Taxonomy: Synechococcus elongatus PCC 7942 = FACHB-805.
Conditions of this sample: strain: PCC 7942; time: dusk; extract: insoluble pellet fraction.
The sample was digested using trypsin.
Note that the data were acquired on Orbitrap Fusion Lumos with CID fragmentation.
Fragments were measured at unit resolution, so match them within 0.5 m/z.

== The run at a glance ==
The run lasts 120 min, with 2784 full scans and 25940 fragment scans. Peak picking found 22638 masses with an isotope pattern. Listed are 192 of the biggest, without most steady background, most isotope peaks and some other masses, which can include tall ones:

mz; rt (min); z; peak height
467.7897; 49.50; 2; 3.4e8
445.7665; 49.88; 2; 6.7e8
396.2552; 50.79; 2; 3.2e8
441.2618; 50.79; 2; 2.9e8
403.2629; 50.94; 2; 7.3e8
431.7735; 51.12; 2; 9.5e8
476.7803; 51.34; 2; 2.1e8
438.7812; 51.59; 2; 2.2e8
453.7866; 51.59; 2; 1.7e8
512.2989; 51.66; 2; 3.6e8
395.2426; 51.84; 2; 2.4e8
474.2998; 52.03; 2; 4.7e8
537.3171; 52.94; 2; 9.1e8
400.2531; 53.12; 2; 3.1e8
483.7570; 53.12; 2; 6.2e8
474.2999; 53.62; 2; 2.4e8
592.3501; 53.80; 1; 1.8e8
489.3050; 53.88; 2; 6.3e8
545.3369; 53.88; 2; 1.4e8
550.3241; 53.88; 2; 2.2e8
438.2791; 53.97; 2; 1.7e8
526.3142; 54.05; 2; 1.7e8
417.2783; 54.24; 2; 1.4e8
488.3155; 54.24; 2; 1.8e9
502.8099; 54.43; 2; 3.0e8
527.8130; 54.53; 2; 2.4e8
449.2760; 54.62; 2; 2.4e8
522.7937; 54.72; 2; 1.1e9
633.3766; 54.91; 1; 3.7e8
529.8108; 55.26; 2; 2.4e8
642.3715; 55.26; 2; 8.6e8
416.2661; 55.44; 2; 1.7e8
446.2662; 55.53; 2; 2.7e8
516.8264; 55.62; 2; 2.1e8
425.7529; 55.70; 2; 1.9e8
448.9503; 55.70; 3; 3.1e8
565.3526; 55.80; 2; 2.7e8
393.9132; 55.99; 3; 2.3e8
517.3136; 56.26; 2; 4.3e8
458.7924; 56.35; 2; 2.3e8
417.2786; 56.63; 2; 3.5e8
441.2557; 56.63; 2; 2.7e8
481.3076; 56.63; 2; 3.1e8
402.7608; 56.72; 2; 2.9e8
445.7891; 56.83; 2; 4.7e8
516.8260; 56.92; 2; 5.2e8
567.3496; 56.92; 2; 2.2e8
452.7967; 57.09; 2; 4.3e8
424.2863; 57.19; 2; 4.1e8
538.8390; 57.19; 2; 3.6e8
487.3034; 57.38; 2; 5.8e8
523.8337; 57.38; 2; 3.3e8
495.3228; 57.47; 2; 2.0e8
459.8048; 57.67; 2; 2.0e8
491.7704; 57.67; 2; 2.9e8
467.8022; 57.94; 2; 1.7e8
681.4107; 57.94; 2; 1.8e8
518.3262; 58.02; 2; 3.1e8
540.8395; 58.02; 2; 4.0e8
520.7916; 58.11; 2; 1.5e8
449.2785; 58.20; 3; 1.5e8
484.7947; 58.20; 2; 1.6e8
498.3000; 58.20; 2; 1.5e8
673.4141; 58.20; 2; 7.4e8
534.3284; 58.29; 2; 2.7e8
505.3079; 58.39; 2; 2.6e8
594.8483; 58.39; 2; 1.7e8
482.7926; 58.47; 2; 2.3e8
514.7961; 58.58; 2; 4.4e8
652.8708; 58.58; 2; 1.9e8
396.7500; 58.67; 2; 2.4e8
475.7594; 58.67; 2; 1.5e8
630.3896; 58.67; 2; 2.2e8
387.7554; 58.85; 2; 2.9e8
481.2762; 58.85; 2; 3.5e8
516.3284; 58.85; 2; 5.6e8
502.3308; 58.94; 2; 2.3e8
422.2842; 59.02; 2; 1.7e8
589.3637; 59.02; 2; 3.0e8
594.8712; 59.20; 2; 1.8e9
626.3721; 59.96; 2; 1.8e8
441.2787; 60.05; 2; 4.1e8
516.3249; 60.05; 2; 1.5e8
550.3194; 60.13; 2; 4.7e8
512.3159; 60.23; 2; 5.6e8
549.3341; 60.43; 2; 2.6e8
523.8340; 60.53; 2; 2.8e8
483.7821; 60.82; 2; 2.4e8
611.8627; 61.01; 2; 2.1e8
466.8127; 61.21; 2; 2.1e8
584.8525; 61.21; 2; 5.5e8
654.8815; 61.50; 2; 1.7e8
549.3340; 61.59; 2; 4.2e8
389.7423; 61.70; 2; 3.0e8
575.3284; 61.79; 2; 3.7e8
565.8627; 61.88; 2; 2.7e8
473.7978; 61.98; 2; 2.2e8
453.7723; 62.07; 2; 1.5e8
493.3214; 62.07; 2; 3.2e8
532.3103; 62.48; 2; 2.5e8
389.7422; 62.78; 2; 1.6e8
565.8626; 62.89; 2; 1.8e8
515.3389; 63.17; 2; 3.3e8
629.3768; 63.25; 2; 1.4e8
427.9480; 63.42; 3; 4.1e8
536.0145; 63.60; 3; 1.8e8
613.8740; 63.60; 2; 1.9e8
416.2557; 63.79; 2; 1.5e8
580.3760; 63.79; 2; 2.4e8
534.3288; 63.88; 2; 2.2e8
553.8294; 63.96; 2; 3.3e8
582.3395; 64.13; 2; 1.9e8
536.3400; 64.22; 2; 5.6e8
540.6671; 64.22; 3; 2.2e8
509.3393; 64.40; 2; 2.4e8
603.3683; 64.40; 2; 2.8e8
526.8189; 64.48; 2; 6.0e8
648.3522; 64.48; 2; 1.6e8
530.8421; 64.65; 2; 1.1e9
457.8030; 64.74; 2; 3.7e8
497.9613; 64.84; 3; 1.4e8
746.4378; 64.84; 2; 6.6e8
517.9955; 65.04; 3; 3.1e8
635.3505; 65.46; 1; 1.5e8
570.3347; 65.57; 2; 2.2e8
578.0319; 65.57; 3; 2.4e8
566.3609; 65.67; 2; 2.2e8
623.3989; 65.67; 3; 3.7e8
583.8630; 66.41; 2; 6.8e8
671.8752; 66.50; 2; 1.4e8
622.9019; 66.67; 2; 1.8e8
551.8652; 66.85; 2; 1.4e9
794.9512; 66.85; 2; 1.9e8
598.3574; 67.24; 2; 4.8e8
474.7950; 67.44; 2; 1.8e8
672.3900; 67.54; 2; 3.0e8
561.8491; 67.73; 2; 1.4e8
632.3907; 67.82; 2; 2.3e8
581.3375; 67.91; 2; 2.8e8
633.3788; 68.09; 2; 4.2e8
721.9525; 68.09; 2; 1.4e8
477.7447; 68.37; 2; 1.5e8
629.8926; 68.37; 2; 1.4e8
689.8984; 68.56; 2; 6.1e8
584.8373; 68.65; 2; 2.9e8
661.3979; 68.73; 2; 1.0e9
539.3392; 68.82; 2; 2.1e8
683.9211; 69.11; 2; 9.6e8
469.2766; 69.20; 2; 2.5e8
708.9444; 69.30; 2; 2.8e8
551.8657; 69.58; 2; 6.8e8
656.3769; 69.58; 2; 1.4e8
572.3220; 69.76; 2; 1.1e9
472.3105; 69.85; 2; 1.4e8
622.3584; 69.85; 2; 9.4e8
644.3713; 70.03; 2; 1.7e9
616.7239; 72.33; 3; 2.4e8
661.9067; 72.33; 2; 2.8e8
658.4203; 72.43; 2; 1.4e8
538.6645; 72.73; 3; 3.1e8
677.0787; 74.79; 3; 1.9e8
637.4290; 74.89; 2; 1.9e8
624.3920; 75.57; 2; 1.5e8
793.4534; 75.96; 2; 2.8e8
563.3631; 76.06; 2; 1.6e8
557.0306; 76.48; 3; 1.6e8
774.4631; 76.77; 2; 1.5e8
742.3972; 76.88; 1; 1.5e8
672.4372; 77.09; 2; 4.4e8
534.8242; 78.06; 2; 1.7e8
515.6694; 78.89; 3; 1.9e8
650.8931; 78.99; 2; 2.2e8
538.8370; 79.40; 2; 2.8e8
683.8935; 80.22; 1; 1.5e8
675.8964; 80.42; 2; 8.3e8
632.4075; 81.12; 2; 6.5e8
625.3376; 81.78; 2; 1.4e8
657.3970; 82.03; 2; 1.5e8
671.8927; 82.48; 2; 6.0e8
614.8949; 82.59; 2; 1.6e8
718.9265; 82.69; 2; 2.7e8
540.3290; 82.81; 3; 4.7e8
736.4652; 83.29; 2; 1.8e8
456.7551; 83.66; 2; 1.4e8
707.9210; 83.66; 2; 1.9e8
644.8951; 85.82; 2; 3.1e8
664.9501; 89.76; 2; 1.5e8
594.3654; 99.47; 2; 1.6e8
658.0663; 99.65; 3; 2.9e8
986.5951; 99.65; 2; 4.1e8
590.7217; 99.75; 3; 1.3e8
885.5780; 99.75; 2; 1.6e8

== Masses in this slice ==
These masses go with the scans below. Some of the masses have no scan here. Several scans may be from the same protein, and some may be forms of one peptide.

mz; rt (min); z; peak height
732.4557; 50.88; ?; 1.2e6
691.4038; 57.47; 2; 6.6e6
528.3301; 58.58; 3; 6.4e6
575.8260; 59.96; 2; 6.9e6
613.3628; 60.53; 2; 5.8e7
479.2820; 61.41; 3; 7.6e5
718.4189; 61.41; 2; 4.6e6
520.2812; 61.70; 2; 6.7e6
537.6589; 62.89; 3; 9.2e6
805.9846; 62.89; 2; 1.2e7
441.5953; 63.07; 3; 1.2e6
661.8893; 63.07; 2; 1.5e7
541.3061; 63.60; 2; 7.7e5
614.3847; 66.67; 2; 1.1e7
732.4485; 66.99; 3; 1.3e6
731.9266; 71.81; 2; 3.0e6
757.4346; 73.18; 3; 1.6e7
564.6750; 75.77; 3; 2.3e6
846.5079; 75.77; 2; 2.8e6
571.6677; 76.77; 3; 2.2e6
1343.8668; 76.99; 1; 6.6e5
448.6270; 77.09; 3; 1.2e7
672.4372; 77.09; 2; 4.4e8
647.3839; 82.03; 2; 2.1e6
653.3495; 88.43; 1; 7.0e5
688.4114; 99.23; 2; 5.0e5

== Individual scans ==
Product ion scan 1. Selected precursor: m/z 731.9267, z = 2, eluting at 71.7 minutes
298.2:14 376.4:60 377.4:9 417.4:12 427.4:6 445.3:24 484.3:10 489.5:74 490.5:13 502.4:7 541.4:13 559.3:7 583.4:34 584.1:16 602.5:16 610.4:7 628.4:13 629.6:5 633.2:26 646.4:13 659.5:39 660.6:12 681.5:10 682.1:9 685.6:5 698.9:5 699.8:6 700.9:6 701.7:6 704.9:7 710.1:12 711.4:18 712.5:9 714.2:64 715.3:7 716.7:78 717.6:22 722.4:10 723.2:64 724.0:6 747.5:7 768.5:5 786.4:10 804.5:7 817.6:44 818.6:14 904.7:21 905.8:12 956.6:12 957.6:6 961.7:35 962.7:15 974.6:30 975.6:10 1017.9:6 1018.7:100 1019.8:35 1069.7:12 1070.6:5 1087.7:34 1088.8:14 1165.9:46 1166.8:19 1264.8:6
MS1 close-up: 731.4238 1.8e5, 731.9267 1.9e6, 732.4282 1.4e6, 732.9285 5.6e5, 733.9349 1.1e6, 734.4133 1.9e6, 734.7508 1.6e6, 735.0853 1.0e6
Assignments: y_9 at 1018.7, y_5 at 716.7, y_2 at 489.5, p-18^2 at 723.2, y_1 at 376.4, y_10 at 1165.9, y_6 at 817.6, y_4 at 659.5, y_8 at 961.7, y_9 iso1 at 1019.8, y_10^2 at 583.4, b_12 at 1087.7, b_11 at 974.6, y_11^2 at 633.2, b_4 at 445.3, y_5 iso1 at 717.6, y_7 at 904.7, y_10 iso1 at 1166.8, y_3 at 602.5, y_8 iso1 at 962.7, b_12 iso1 at 1088.8, b_3 at 298.2, y_6 iso1 at 818.6, b_6-18 at 541.4, b_7 at 646.4, b_7-18 at 628.4, y_2 iso1 at 490.5, y_7 iso1 at 905.8, a_4 at 417.4, y_4 iso1 at 660.6, b_12-18 at 1069.7, b_11-18 at 956.6, b_9-18 at 786.4, b_11 iso1 at 975.6, y_12^2 at 681.5, b_5-18 at 484.3, y_1 iso1 at 377.4, b_9 at 804.5, b_5 at 502.4, b_6 at 559.3, b_8 at 747.5, b_4-18 at 427.4, y_11 at 1264.8, b_12-18 iso1 at 1070.6
Rank 1: TPVFGGSTGGLLK(+229.16)
Probability: 99%
Protein: Photosystem I reaction center subunit II (psaD, P23076)

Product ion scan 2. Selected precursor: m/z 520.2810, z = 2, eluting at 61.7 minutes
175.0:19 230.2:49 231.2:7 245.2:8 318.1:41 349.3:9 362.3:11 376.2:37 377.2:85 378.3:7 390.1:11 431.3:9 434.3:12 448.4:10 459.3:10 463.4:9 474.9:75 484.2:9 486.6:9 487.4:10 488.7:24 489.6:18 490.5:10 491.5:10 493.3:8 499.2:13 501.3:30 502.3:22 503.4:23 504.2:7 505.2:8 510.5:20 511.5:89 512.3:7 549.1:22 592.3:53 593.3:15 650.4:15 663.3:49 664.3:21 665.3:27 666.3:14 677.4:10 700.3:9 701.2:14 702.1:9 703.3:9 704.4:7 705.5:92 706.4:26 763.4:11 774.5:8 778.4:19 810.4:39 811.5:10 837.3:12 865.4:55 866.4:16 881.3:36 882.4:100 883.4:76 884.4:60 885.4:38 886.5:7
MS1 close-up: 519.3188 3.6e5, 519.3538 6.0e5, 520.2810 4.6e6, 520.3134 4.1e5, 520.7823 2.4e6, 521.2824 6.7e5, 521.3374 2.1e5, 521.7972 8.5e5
Assignments: b_5 at 705.5, p-18^2 at 511.5, b_1 at 377.2, b_6 at 865.4, b_4 at 592.3, y_6 at 663.3, b_5 iso1 at 706.4, y_6 iso1 at 664.3, y_1 at 175.0, b_6 iso1 at 866.4, b_4 iso1 at 593.3, b_2 at 434.3, a_5 at 677.4, y_3 at 448.4, a_1 at 349.3, a_3 at 493.3, b_1 iso1 at 378.3
Rank 1: (+229.16)-FGSAIC(+57.02)R
Probability: 95%
Protein: TrkA family potassium uptake protein (Synpcc7942_1081, Q31PA8)

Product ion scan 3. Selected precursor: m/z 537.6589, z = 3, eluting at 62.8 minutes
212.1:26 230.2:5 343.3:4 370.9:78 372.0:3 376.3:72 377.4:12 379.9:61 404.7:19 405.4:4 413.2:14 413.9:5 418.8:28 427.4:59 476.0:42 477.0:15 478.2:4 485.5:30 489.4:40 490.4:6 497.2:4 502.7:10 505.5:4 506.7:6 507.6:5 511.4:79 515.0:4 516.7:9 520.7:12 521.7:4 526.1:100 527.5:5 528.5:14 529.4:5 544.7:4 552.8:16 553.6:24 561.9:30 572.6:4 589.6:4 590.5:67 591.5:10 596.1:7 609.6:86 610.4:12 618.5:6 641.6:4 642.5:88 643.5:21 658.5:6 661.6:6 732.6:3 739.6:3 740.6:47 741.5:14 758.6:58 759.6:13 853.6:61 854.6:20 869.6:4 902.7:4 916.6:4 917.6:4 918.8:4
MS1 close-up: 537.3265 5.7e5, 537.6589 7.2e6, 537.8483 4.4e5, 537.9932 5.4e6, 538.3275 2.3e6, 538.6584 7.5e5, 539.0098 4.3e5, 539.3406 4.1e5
Assignments: b_4 at 642.5, b_10-18^2 at 609.6, b_8^2 at 511.4, y_1 at 376.3, y_3 at 590.5, y_5^2 at 379.9, b_6 at 853.6, b_6^2 at 427.4, y_5 at 758.6, b_7^2 at 476.0, y_2 at 489.4, y_7^2 at 485.5, b_9^2 at 561.9, b_4 iso1 at 643.5, b_6 iso1 at 854.6, b_9-18^2 at 552.8, b_3 at 528.5, y_5 iso1 at 759.6, y_1 iso1 at 377.4, y_3 iso1 at 591.5, y_2 iso1 at 490.4, b_10^2 at 618.5, y_4 at 661.6, b_3 iso1 at 529.4, y_3-18 at 572.6, b_1 at 343.3, b_5 at 739.6
Rank 1: (+229.16)-IGQNPNPATIK(+229.16)
Probability: 99%
Protein: Photosystem I reaction center subunit II (psaD, P23076)

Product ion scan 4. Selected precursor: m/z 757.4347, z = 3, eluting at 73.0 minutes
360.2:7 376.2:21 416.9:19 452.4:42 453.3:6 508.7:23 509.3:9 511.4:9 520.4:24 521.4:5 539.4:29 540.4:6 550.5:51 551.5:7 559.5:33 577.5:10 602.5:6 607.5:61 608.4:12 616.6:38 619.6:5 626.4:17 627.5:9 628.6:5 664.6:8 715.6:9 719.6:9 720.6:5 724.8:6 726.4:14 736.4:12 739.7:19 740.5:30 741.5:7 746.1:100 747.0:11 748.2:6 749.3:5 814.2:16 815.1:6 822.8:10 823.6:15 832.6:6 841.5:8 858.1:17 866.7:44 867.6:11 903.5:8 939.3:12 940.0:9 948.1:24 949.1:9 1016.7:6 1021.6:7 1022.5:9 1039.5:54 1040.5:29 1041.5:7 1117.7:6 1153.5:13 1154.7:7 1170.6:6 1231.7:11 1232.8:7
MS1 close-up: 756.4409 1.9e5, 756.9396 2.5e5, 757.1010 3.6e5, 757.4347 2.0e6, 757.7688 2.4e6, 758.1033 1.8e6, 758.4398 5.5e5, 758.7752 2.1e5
Assignments: b_10-18^2 at 607.5, y_7 at 1039.5, b_9-18^2 at 550.5, b_15^2 at 866.7, b_7^2 at 452.4, b_10^2 at 616.6, b_9^2 at 559.5, y_4 at 740.5, y_7 iso1 at 1040.5, y_2 at 539.4, b_16^2 at 948.1, y_7^2 at 520.4, b_8^2 at 508.7, y_1 at 376.2, b_6^2 at 416.9, y_3 at 626.4, b_14-18^2 at 814.2, y_8 at 1153.5, b_10 at 1231.7, y_8^2 at 577.5, b_14^2 at 822.8, b_12^2 at 715.6, y_3 iso1 at 627.5, y_7-17 at 1022.5, b_7 at 903.5, y_5 at 841.5, y_8 iso1 at 1154.7, b_10 iso1 at 1232.8, y_4 iso1 at 741.5, y_7-18 at 1021.6, b_5^2 at 360.2, b_6 at 832.6, b_8 at 1016.7, b_9 at 1117.7, y_2 iso1 at 540.4
Rank 1: (+229.16)-HAPALLALTNPTTNSYK(+229.16)
Probability: 99%
Protein: Glutamine synthetase (Synpcc7942_2156, Q31L83)

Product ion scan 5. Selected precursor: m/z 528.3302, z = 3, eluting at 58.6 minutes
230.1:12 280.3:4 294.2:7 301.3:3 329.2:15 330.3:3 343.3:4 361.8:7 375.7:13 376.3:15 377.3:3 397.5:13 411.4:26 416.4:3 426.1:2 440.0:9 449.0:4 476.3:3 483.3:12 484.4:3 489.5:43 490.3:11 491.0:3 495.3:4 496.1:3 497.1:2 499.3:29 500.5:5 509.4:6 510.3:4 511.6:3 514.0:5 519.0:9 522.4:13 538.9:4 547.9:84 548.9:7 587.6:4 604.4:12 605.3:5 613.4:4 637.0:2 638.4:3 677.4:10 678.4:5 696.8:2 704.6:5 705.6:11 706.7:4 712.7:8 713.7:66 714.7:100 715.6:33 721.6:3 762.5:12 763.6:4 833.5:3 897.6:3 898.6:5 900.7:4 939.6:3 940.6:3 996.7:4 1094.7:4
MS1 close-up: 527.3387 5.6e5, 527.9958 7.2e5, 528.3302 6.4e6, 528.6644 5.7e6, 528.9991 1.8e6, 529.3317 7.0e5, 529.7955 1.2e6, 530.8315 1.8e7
Assignments: b_6^2 at 547.9, y_2 at 489.5, b_3^2 at 411.4, y_1 at 376.3, b_2^2 at 375.7, p-18^3 at 522.4, b_7^2 or y_3 at 604.4, y_5 at 762.5, y_4 at 705.6, b_4^2 at 440.0, b_6 at 1094.7, y_5 iso1 at 763.6, y_7 at 996.7, y_4 iso1 at 706.7, b_1 at 587.6, y_6 at 833.5, y_1 iso1 at 377.3
Rank 1: (+229.16)-K(+229.16)YAGTDIK(+229.16)
Probability: 99%
Protein: Co-chaperonin GroES (groES, P22880)

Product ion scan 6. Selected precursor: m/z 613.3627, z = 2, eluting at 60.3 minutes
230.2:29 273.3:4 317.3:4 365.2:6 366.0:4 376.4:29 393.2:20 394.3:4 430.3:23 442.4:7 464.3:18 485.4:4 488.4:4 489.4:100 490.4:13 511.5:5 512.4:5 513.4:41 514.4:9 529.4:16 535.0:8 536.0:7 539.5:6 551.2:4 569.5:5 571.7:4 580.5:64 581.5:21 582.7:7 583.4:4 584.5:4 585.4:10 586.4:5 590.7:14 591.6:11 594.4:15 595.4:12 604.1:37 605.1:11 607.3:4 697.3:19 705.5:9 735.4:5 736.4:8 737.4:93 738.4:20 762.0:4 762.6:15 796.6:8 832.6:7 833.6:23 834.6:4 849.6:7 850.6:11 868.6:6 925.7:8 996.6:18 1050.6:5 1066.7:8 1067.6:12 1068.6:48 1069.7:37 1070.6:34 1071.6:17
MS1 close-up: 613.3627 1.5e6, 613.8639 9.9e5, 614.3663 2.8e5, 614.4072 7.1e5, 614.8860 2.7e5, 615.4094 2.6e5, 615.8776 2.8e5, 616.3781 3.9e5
Compared with scan 5, the neutral mass is about 357.26 Da lighter. The peaks in common include scan 5's y_1, y_2, y_4, y_5 and y_6. Moved by the same mass: that scan's b_6 to 737.4 (b_5 here).
Assignments: y_2 at 489.4, b_5 at 737.4, y_1 at 376.4, y_6 at 833.6, b_1 at 393.2, b_5 iso1 at 738.4, b_2 at 464.3, a_4 at 594.4, y_5 at 762.6, y_2 iso1 at 490.4, b_6 at 850.6, y_4 at 705.5, a_1 at 365.2, b_1 iso1 at 394.3, y_6 iso1 at 834.6
Rank 1: (+229.16)-YAGTDIK(+229.16)
Probability: 99%
Protein: Co-chaperonin GroES (groES, P22880)

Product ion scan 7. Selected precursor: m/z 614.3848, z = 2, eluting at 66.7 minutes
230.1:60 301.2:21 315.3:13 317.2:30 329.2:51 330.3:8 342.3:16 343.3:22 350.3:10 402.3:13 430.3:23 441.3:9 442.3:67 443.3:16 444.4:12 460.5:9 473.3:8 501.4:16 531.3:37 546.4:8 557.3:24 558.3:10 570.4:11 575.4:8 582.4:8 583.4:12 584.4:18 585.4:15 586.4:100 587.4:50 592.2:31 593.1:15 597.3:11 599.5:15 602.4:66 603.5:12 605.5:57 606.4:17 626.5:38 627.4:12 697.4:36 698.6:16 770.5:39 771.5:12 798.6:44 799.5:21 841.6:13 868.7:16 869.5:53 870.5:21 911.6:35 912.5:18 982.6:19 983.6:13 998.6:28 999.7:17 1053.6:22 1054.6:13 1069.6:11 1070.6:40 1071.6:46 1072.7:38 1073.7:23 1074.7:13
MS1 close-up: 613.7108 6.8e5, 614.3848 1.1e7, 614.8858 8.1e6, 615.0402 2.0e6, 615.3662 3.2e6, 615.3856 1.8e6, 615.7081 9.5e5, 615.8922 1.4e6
Assignments: b_4 at 602.4, p-18^2 at 605.5, b_7 at 869.5, y_8 at 798.6, b_6 at 770.5, y_6 at 626.5, b_3 at 531.3, y_7 at 697.4, y_9 at 911.6, b_1 at 317.2, b_2 at 430.3, b_9 at 1053.6, y_8 iso1 at 799.5, b_7 iso1 at 870.5, b_8 at 982.6, y_9 iso1 at 912.5, b_4-18 at 584.4, y_7 iso1 at 698.6, a_2 at 402.3, b_8 iso1 at 983.6, b_9 iso1 at 1054.6, b_4 iso1 at 603.5, b_6 iso1 at 771.5, y_6 iso1 at 627.4, y_4-17 at 441.3
Rank 1: (+229.16)-SLTAPAVLAR
Probability: 99%
Protein: TrkA family potassium uptake protein (Synpcc7942_1081, Q31PA8)

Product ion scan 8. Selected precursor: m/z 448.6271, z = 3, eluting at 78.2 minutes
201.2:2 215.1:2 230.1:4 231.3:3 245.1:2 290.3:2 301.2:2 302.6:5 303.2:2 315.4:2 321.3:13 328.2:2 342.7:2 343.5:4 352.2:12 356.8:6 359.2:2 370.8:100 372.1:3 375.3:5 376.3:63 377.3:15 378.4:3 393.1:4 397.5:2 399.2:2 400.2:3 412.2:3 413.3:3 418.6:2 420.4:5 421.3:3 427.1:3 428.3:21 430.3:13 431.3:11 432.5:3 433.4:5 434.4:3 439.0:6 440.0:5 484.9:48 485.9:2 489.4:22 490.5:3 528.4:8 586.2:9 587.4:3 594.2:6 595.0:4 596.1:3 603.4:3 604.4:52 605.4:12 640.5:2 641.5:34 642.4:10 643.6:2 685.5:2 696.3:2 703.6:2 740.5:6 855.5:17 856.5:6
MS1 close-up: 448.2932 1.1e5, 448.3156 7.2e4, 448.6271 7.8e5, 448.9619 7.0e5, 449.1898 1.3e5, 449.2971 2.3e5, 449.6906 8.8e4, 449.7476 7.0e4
Assignments: b_5^2 at 370.8, y_1 at 376.3, y_3 at 604.4, b_7^2 at 484.9, b_4 at 641.5, y_2 at 489.4, b_6^2 at 428.3, b_6 at 855.5, y_1 iso1 at 377.3, b_4^2 at 321.3, y_4^2 at 352.2, y_3 iso1 at 605.4, b_4 iso1 at 642.4, b_3 at 528.4, b_6 iso1 at 856.5, b_5 at 740.5, y_2 iso1 at 490.5, y_4 at 703.6
Rank 1: (+229.16)-GIQLVDLK(+229.16)
Probability: 99%
Protein: Glutamine synthetase (Synpcc7942_2156, Q31L83)

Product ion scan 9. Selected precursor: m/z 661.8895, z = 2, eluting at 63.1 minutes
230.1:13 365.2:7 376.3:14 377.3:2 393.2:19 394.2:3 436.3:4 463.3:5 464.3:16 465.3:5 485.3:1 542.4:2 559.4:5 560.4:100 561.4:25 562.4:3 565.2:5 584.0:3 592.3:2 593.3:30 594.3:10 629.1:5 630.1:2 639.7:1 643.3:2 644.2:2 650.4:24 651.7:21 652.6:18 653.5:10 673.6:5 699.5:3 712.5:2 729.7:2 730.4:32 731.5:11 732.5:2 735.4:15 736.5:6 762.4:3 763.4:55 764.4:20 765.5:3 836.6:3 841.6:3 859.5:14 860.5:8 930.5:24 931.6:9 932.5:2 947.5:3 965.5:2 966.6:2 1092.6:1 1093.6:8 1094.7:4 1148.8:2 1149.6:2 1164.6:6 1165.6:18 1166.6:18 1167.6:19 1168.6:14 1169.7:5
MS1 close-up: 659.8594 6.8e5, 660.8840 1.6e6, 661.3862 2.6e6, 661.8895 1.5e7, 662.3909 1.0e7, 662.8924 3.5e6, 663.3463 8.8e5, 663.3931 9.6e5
Assignments: y_3 at 560.4, b_5 at 763.4, y_5 at 730.4, b_3 at 593.3, y_3 iso1 at 561.4, y_7 at 930.5, b_4 at 650.4, b_5 iso1 at 764.4, b_1 at 393.2, b_2 at 464.3, a_5 at 735.4, y_1 at 376.3, y_6 at 859.5, y_5 iso1 at 731.5, b_3 iso1 at 594.3, y_7 iso1 at 931.6, b_6 at 860.5, a_1 at 365.2, y_4 at 673.6, b_2 iso1 at 465.3, y_2 at 463.3, a_3 at 565.2, a_2 at 436.3, y_6-18 at 841.6, b_7 at 947.5, b_1 iso1 at 394.2, y_3-18 at 542.4, y_1 iso1 at 377.3
Rank 1: (+229.16)-YAEGLPSK(+229.16)
Probability: 99%
Protein: Serine hydroxymethyltransferase (glyA, Q31RK5)

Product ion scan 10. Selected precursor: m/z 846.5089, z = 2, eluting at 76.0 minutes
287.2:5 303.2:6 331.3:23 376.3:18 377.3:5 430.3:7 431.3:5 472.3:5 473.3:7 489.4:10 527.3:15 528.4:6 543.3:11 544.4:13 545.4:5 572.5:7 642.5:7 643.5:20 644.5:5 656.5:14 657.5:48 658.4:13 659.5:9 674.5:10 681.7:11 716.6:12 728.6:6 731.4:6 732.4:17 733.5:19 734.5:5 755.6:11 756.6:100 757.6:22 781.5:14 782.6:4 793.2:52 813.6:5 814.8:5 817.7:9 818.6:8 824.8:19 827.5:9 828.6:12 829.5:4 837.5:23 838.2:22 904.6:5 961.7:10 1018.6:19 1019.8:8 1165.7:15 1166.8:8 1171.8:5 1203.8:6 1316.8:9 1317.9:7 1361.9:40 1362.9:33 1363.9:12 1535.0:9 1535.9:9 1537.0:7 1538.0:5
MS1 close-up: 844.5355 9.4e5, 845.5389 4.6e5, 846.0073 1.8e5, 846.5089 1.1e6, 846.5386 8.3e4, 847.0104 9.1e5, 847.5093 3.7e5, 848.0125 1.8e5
Against scan 1, the neutral mass is about 229.16 Da heavier. The peaks in common include scan 1's y_4, y_5, y_6, y_7, y_8, y_9, y_10 and y_12^2. Moved by the same mass: that scan's b_3 to 527.3, b_4 to 674.5, b_5 to 731.4, b_11 to 1203.8, b_12 to 1316.8.
Assignments: y_12 at 1361.9, y_12 iso1 at 1362.9, p-18^2 at 837.5, b_1 at 331.3, y_9 at 1018.6, y_1 at 376.3, b_3 at 527.3, y_10 at 1165.7, b_4-18 at 656.5, y_5 at 716.6, y_12^2 at 681.7, y_8 at 961.7, b_4 at 674.5, y_2 at 489.4, y_6 at 817.7, y_4 at 659.5, b_12 at 1316.8, y_10 iso1 at 1166.8, y_9 iso1 at 1019.8, y_4-17 at 642.5, b_12 iso1 at 1317.9, b_5 at 731.4, a_1 at 303.2, b_11 at 1203.8, b_3 iso1 at 528.4, y_7 at 904.6, y_1 iso1 at 377.3
Rank 1: (+229.16)-TPVFGGSTGGLLK(+229.16)
Probability: 99%
Protein: Photosystem I reaction center subunit II (psaD, P23076)

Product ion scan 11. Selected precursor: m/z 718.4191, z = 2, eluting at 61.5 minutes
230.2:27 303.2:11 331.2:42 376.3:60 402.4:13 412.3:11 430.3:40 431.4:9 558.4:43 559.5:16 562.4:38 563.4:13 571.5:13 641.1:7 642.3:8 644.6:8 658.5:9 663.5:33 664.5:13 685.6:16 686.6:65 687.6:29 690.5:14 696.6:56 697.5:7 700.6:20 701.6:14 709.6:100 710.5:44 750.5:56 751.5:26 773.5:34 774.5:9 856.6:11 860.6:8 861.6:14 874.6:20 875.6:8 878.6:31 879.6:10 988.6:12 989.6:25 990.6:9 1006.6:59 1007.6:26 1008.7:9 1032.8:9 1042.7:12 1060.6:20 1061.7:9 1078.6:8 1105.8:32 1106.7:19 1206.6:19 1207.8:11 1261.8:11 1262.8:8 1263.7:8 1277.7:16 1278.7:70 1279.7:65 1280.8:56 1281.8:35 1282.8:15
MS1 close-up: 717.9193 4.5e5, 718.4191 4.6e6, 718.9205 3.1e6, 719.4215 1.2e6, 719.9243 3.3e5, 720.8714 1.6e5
Assignments: p-18^2 at 709.6, b_4 at 686.6, y_1 at 376.3, y_6 at 1006.6, y_4 at 750.5, b_3 at 558.4, b_1 at 331.2, b_2 at 430.3, y_2 at 562.4, b_5 at 773.5, y_3 at 663.5, y_7 at 1105.8, y_5 at 878.6, b_4 iso1 at 687.6, y_4 iso1 at 751.5, y_6 iso1 at 1007.6, y_6-17 at 989.6, b_7 at 1060.6, b_6 at 874.6, y_7 iso1 at 1106.7, b_3 iso1 at 559.5, y_2 iso1 at 563.4, y_3 iso1 at 664.5, a_2 at 402.4, b_7-18 at 1042.7, y_6-18 at 988.6, b_2-18 at 412.3, b_6-18 at 856.6, a_1 at 303.2, y_5 iso1 at 879.6, y_6-17 iso1 at 990.6, b_7 iso1 at 1061.7, b_5 iso1 at 774.5, b_2 iso1 at 431.4, b_6 iso1 at 875.6
Rank 1: (+229.16)-TVQQSTWK(+229.16)
Probability: 99%
Protein: TrkA family potassium uptake protein (Synpcc7942_1081, Q31PA8)

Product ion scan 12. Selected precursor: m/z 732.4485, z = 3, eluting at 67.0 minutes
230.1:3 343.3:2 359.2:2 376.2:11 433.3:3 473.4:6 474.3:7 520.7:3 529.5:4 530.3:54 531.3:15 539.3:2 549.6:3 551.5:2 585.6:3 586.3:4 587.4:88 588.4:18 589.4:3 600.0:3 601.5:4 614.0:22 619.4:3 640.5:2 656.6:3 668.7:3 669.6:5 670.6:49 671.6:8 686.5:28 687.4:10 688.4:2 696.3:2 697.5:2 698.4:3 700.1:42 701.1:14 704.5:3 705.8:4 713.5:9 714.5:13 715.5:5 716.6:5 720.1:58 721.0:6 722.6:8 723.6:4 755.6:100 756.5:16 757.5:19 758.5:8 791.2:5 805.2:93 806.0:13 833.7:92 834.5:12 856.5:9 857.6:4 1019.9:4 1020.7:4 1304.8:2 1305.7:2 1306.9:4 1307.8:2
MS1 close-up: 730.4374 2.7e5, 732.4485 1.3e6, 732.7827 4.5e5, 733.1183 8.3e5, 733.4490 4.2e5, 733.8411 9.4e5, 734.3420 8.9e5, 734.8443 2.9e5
Assignments: b_10^2 at 755.6, b_11^2 at 805.2, b_12^2 at 833.7, y_4 at 587.4, b_9^2 at 720.1, y_3 at 530.3, b_8^2 at 670.6, y_5 at 686.5, b_7^2 at 614.0, y_6 at 757.5, y_4 iso1 at 588.4, y_3 iso1 at 531.3, y_1 at 376.2, y_5 iso1 at 687.4, y_7 at 856.5, y_6 iso1 at 758.5, b_2 at 716.6, y_7 iso1 at 857.6, b_2-18 at 698.4, y_2 at 433.3
Rank 1: (+229.16)-EK(+229.16)PQVGEIVAVGPGK(+229.16)
Probability: 99%
Protein: Co-chaperonin GroES (groES, P22880)

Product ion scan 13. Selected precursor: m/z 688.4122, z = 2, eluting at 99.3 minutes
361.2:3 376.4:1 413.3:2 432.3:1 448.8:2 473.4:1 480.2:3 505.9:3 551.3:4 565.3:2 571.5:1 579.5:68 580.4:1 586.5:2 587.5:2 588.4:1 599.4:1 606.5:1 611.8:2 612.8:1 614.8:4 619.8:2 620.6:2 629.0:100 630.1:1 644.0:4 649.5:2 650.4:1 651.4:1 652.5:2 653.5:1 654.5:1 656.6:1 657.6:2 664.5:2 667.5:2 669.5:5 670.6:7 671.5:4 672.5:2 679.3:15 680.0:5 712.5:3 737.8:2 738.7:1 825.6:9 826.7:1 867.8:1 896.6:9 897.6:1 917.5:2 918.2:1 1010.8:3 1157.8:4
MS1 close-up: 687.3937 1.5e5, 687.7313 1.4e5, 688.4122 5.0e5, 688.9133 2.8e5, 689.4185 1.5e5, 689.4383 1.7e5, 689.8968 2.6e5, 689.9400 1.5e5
Assignments: p-18^2 at 679.3, b_6 at 825.6, b_7 at 896.6, b_9 at 1157.8, y_5 at 551.3, b_5 at 712.5, b_8 at 1010.8, y_4 at 480.2, b_7 iso1 at 897.6, b_6 iso1 at 826.7
Rank 1: (+229.16)-AGLQLLANFVT
Probability: 90%
Protein: Imidazole glycerol phosphate synthase subunit HisH (hisH, Q31N58)

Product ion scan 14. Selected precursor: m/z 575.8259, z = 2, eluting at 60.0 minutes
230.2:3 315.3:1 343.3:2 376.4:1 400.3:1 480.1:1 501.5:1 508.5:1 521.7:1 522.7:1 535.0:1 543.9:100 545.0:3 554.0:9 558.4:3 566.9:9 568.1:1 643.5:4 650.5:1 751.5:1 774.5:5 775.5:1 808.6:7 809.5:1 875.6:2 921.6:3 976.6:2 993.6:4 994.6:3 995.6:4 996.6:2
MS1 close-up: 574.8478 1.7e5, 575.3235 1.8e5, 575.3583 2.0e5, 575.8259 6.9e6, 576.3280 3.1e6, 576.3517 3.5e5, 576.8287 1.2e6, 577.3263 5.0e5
Assignments: p-18^2 at 566.9, y_8 at 808.6, b_6 at 774.5, b_5 at 643.5, b_1 at 343.3, b_7 at 875.6, b_8 at 976.6, b_6 iso1 at 775.5, y_8 iso1 at 809.5
Rank 1: (+229.16)-LGTAAMTTR
Probability: 99%
Protein: Serine hydroxymethyltransferase (glyA, Q31RK5)

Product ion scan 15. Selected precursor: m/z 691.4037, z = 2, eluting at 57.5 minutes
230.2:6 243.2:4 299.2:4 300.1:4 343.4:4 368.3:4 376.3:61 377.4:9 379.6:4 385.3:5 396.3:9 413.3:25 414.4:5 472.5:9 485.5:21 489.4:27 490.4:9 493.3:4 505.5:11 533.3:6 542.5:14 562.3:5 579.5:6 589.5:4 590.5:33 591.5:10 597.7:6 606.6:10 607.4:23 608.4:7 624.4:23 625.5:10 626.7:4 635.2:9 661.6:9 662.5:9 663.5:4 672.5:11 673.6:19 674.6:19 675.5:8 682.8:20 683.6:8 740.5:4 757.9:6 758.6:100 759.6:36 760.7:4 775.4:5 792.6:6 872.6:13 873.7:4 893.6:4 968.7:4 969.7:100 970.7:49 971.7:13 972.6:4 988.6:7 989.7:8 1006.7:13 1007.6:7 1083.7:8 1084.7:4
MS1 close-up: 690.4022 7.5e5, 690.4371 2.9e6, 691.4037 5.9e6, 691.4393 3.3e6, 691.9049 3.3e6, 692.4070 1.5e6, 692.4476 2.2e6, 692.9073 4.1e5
Relative to scan 3, the neutral mass is about 229.16 Da lighter. Shared peaks include that scan's y_1, y_2, y_3, y_4, y_5 and y_7^2. Shifted by that mass: scan 3's b_3 to 299.2, b_4 to 413.3, b_6 to 624.4.
Assignments: y_7 at 969.7, y_5 at 758.6, y_1 at 376.3, y_7 iso1 at 970.7, y_5 iso1 at 759.6, y_3 at 590.5, y_2 at 489.4, b_4 at 413.3, b_6 at 624.4, b_6-17 at 607.4, y_7^2 at 485.5, y_8^2 at 542.5, b_10 at 1006.7, y_6 at 872.6, b_6 iso1 at 625.5, y_3 iso1 at 591.5, y_9^2 at 606.6, y_2-17 at 472.5, y_2 iso1 at 490.4, b_4-17 at 396.3, y_10^2 at 635.2, y_1 iso1 at 377.4, y_4 at 661.6, y_8 at 1083.7, b_10-17 at 989.7, b_10 iso1 at 1007.6, b_10-18 at 988.6, b_6-17 iso1 at 608.4, b_8 at 792.6, a_4 at 385.3, b_8-17 at 775.4, b_4 iso1 at 414.4, y_6 iso1 at 873.7, b_3 at 299.2, y_5-18 at 740.5, b_9 at 893.6, y_8 iso1 at 1084.7, b_5-17 at 493.3
Rank 1: IGQNPNPATIK(+229.16)
Probability: 99%
Protein: Photosystem I reaction center subunit II (psaD, P23076)

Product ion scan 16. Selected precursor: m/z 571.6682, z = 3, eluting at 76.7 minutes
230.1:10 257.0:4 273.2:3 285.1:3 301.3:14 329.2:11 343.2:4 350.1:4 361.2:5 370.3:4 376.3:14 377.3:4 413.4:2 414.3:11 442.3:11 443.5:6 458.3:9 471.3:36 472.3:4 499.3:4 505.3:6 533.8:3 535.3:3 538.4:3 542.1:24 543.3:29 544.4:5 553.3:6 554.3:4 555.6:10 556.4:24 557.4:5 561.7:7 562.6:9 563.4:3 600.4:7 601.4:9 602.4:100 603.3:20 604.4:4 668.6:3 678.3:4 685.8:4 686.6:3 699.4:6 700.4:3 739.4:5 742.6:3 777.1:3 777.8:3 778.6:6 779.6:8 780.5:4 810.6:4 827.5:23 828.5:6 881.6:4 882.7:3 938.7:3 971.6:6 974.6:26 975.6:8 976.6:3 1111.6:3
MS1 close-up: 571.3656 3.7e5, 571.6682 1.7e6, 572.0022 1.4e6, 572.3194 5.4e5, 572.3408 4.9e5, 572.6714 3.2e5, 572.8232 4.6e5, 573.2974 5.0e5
Assignments: y_3 at 602.4, b_6 at 974.6, b_7^2 at 556.4, b_5 at 827.5, y_3 iso1 at 603.3, y_1 at 376.3, b_5^2 at 414.3, b_6 iso1 at 975.6, b_3 at 600.4, y_2 at 505.3, b_4 at 699.4, b_5 iso1 at 828.5, y_4 at 739.4, b_1 at 343.2, y_1 iso1 at 377.3, y_9^2 at 685.8, b_7 at 1111.6, b_4 iso1 at 700.4
Rank 1: (+229.16)-LWAVQFHPEK(+229.16)
Probability: 99%
Protein: Imidazole glycerol phosphate synthase subunit HisH (hisH, Q31N58)

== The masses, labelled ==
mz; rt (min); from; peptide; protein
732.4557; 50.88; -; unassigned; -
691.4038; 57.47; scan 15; IGQNPNPATIK(+229.16); psaD
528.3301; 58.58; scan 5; (+229.16)-K(+229.16)YAGTDIK(+229.16); groES
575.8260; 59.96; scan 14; (+229.16)-LGTAAMTTR; glyA
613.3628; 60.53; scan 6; (+229.16)-YAGTDIK(+229.16); groES
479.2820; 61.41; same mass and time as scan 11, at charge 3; (+229.16)-TVQQSTWK(+229.16); TrkA family potassium uptake protein (Q31PA8)
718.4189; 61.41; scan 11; (+229.16)-TVQQSTWK(+229.16); TrkA family potassium uptake protein (Q31PA8)
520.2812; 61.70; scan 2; (+229.16)-FGSAIC(+57.02)R; TrkA family potassium uptake protein (Q31PA8)
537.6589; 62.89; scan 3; (+229.16)-IGQNPNPATIK(+229.16); psaD
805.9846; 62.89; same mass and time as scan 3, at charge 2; (+229.16)-IGQNPNPATIK(+229.16); psaD
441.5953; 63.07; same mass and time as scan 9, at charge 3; (+229.16)-YAEGLPSK(+229.16); glyA
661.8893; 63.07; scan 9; (+229.16)-YAEGLPSK(+229.16); glyA
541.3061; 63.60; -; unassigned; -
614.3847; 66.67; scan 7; (+229.16)-SLTAPAVLAR; TrkA family potassium uptake protein (Q31PA8)
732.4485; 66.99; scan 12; (+229.16)-EK(+229.16)PQVGEIVAVGPGK(+229.16); groES
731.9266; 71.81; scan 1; TPVFGGSTGGLLK(+229.16); psaD
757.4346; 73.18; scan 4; (+229.16)-HAPALLALTNPTTNSYK(+229.16); Glutamine synthetase (Q31L83)
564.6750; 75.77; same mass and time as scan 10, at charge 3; (+229.16)-TPVFGGSTGGLLK(+229.16); psaD
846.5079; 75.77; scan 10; (+229.16)-TPVFGGSTGGLLK(+229.16); psaD
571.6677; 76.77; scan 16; (+229.16)-LWAVQFHPEK(+229.16); hisH
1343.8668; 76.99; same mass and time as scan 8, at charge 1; (+229.16)-GIQLVDLK(+229.16); Glutamine synthetase (Q31L83)
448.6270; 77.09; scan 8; (+229.16)-GIQLVDLK(+229.16); Glutamine synthetase (Q31L83)
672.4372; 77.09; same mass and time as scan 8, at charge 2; (+229.16)-GIQLVDLK(+229.16); Glutamine synthetase (Q31L83)
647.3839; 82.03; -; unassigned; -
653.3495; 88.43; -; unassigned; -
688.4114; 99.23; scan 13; (+229.16)-AGLQLLANFVT; hisH

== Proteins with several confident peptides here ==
- Scans 1, 3, 10 and 15: 2 peptides of Photosystem I reaction center subunit II (psaD, P23076). These scans cover residues 9-21 and 123-133 of its 142 residues.
- Scans 2, 7 and 11: 3 peptides of TrkA family potassium uptake protein (Synpcc7942_1081, Q31PA8). These scans cover residues 2-9, 29-35 and 149-158 of its 233 residues.
- Scans 4 and 8: 2 peptides of Glutamine synthetase (Synpcc7942_2156, Q31L83). These scans cover residues 16-23 and 307-323 of its 473 residues.
- Scans 5, 6 and 12: 3 peptides of Co-chaperonin GroES (groES, P22880). These scans cover residues 41-55 and 77-84 of its 103 residues.
- Scans 9 and 14: 2 peptides of Serine hydroxymethyltransferase (glyA, Q31RK5). These scans cover residues 56-63 and 364-372 of its 427 residues.
- Scans 13 and 16: 2 peptides of Imidazole glycerol phosphate synthase subunit HisH (hisH, Q31N58). These scans cover residues 183-192 and 196-206 of its 217 residues.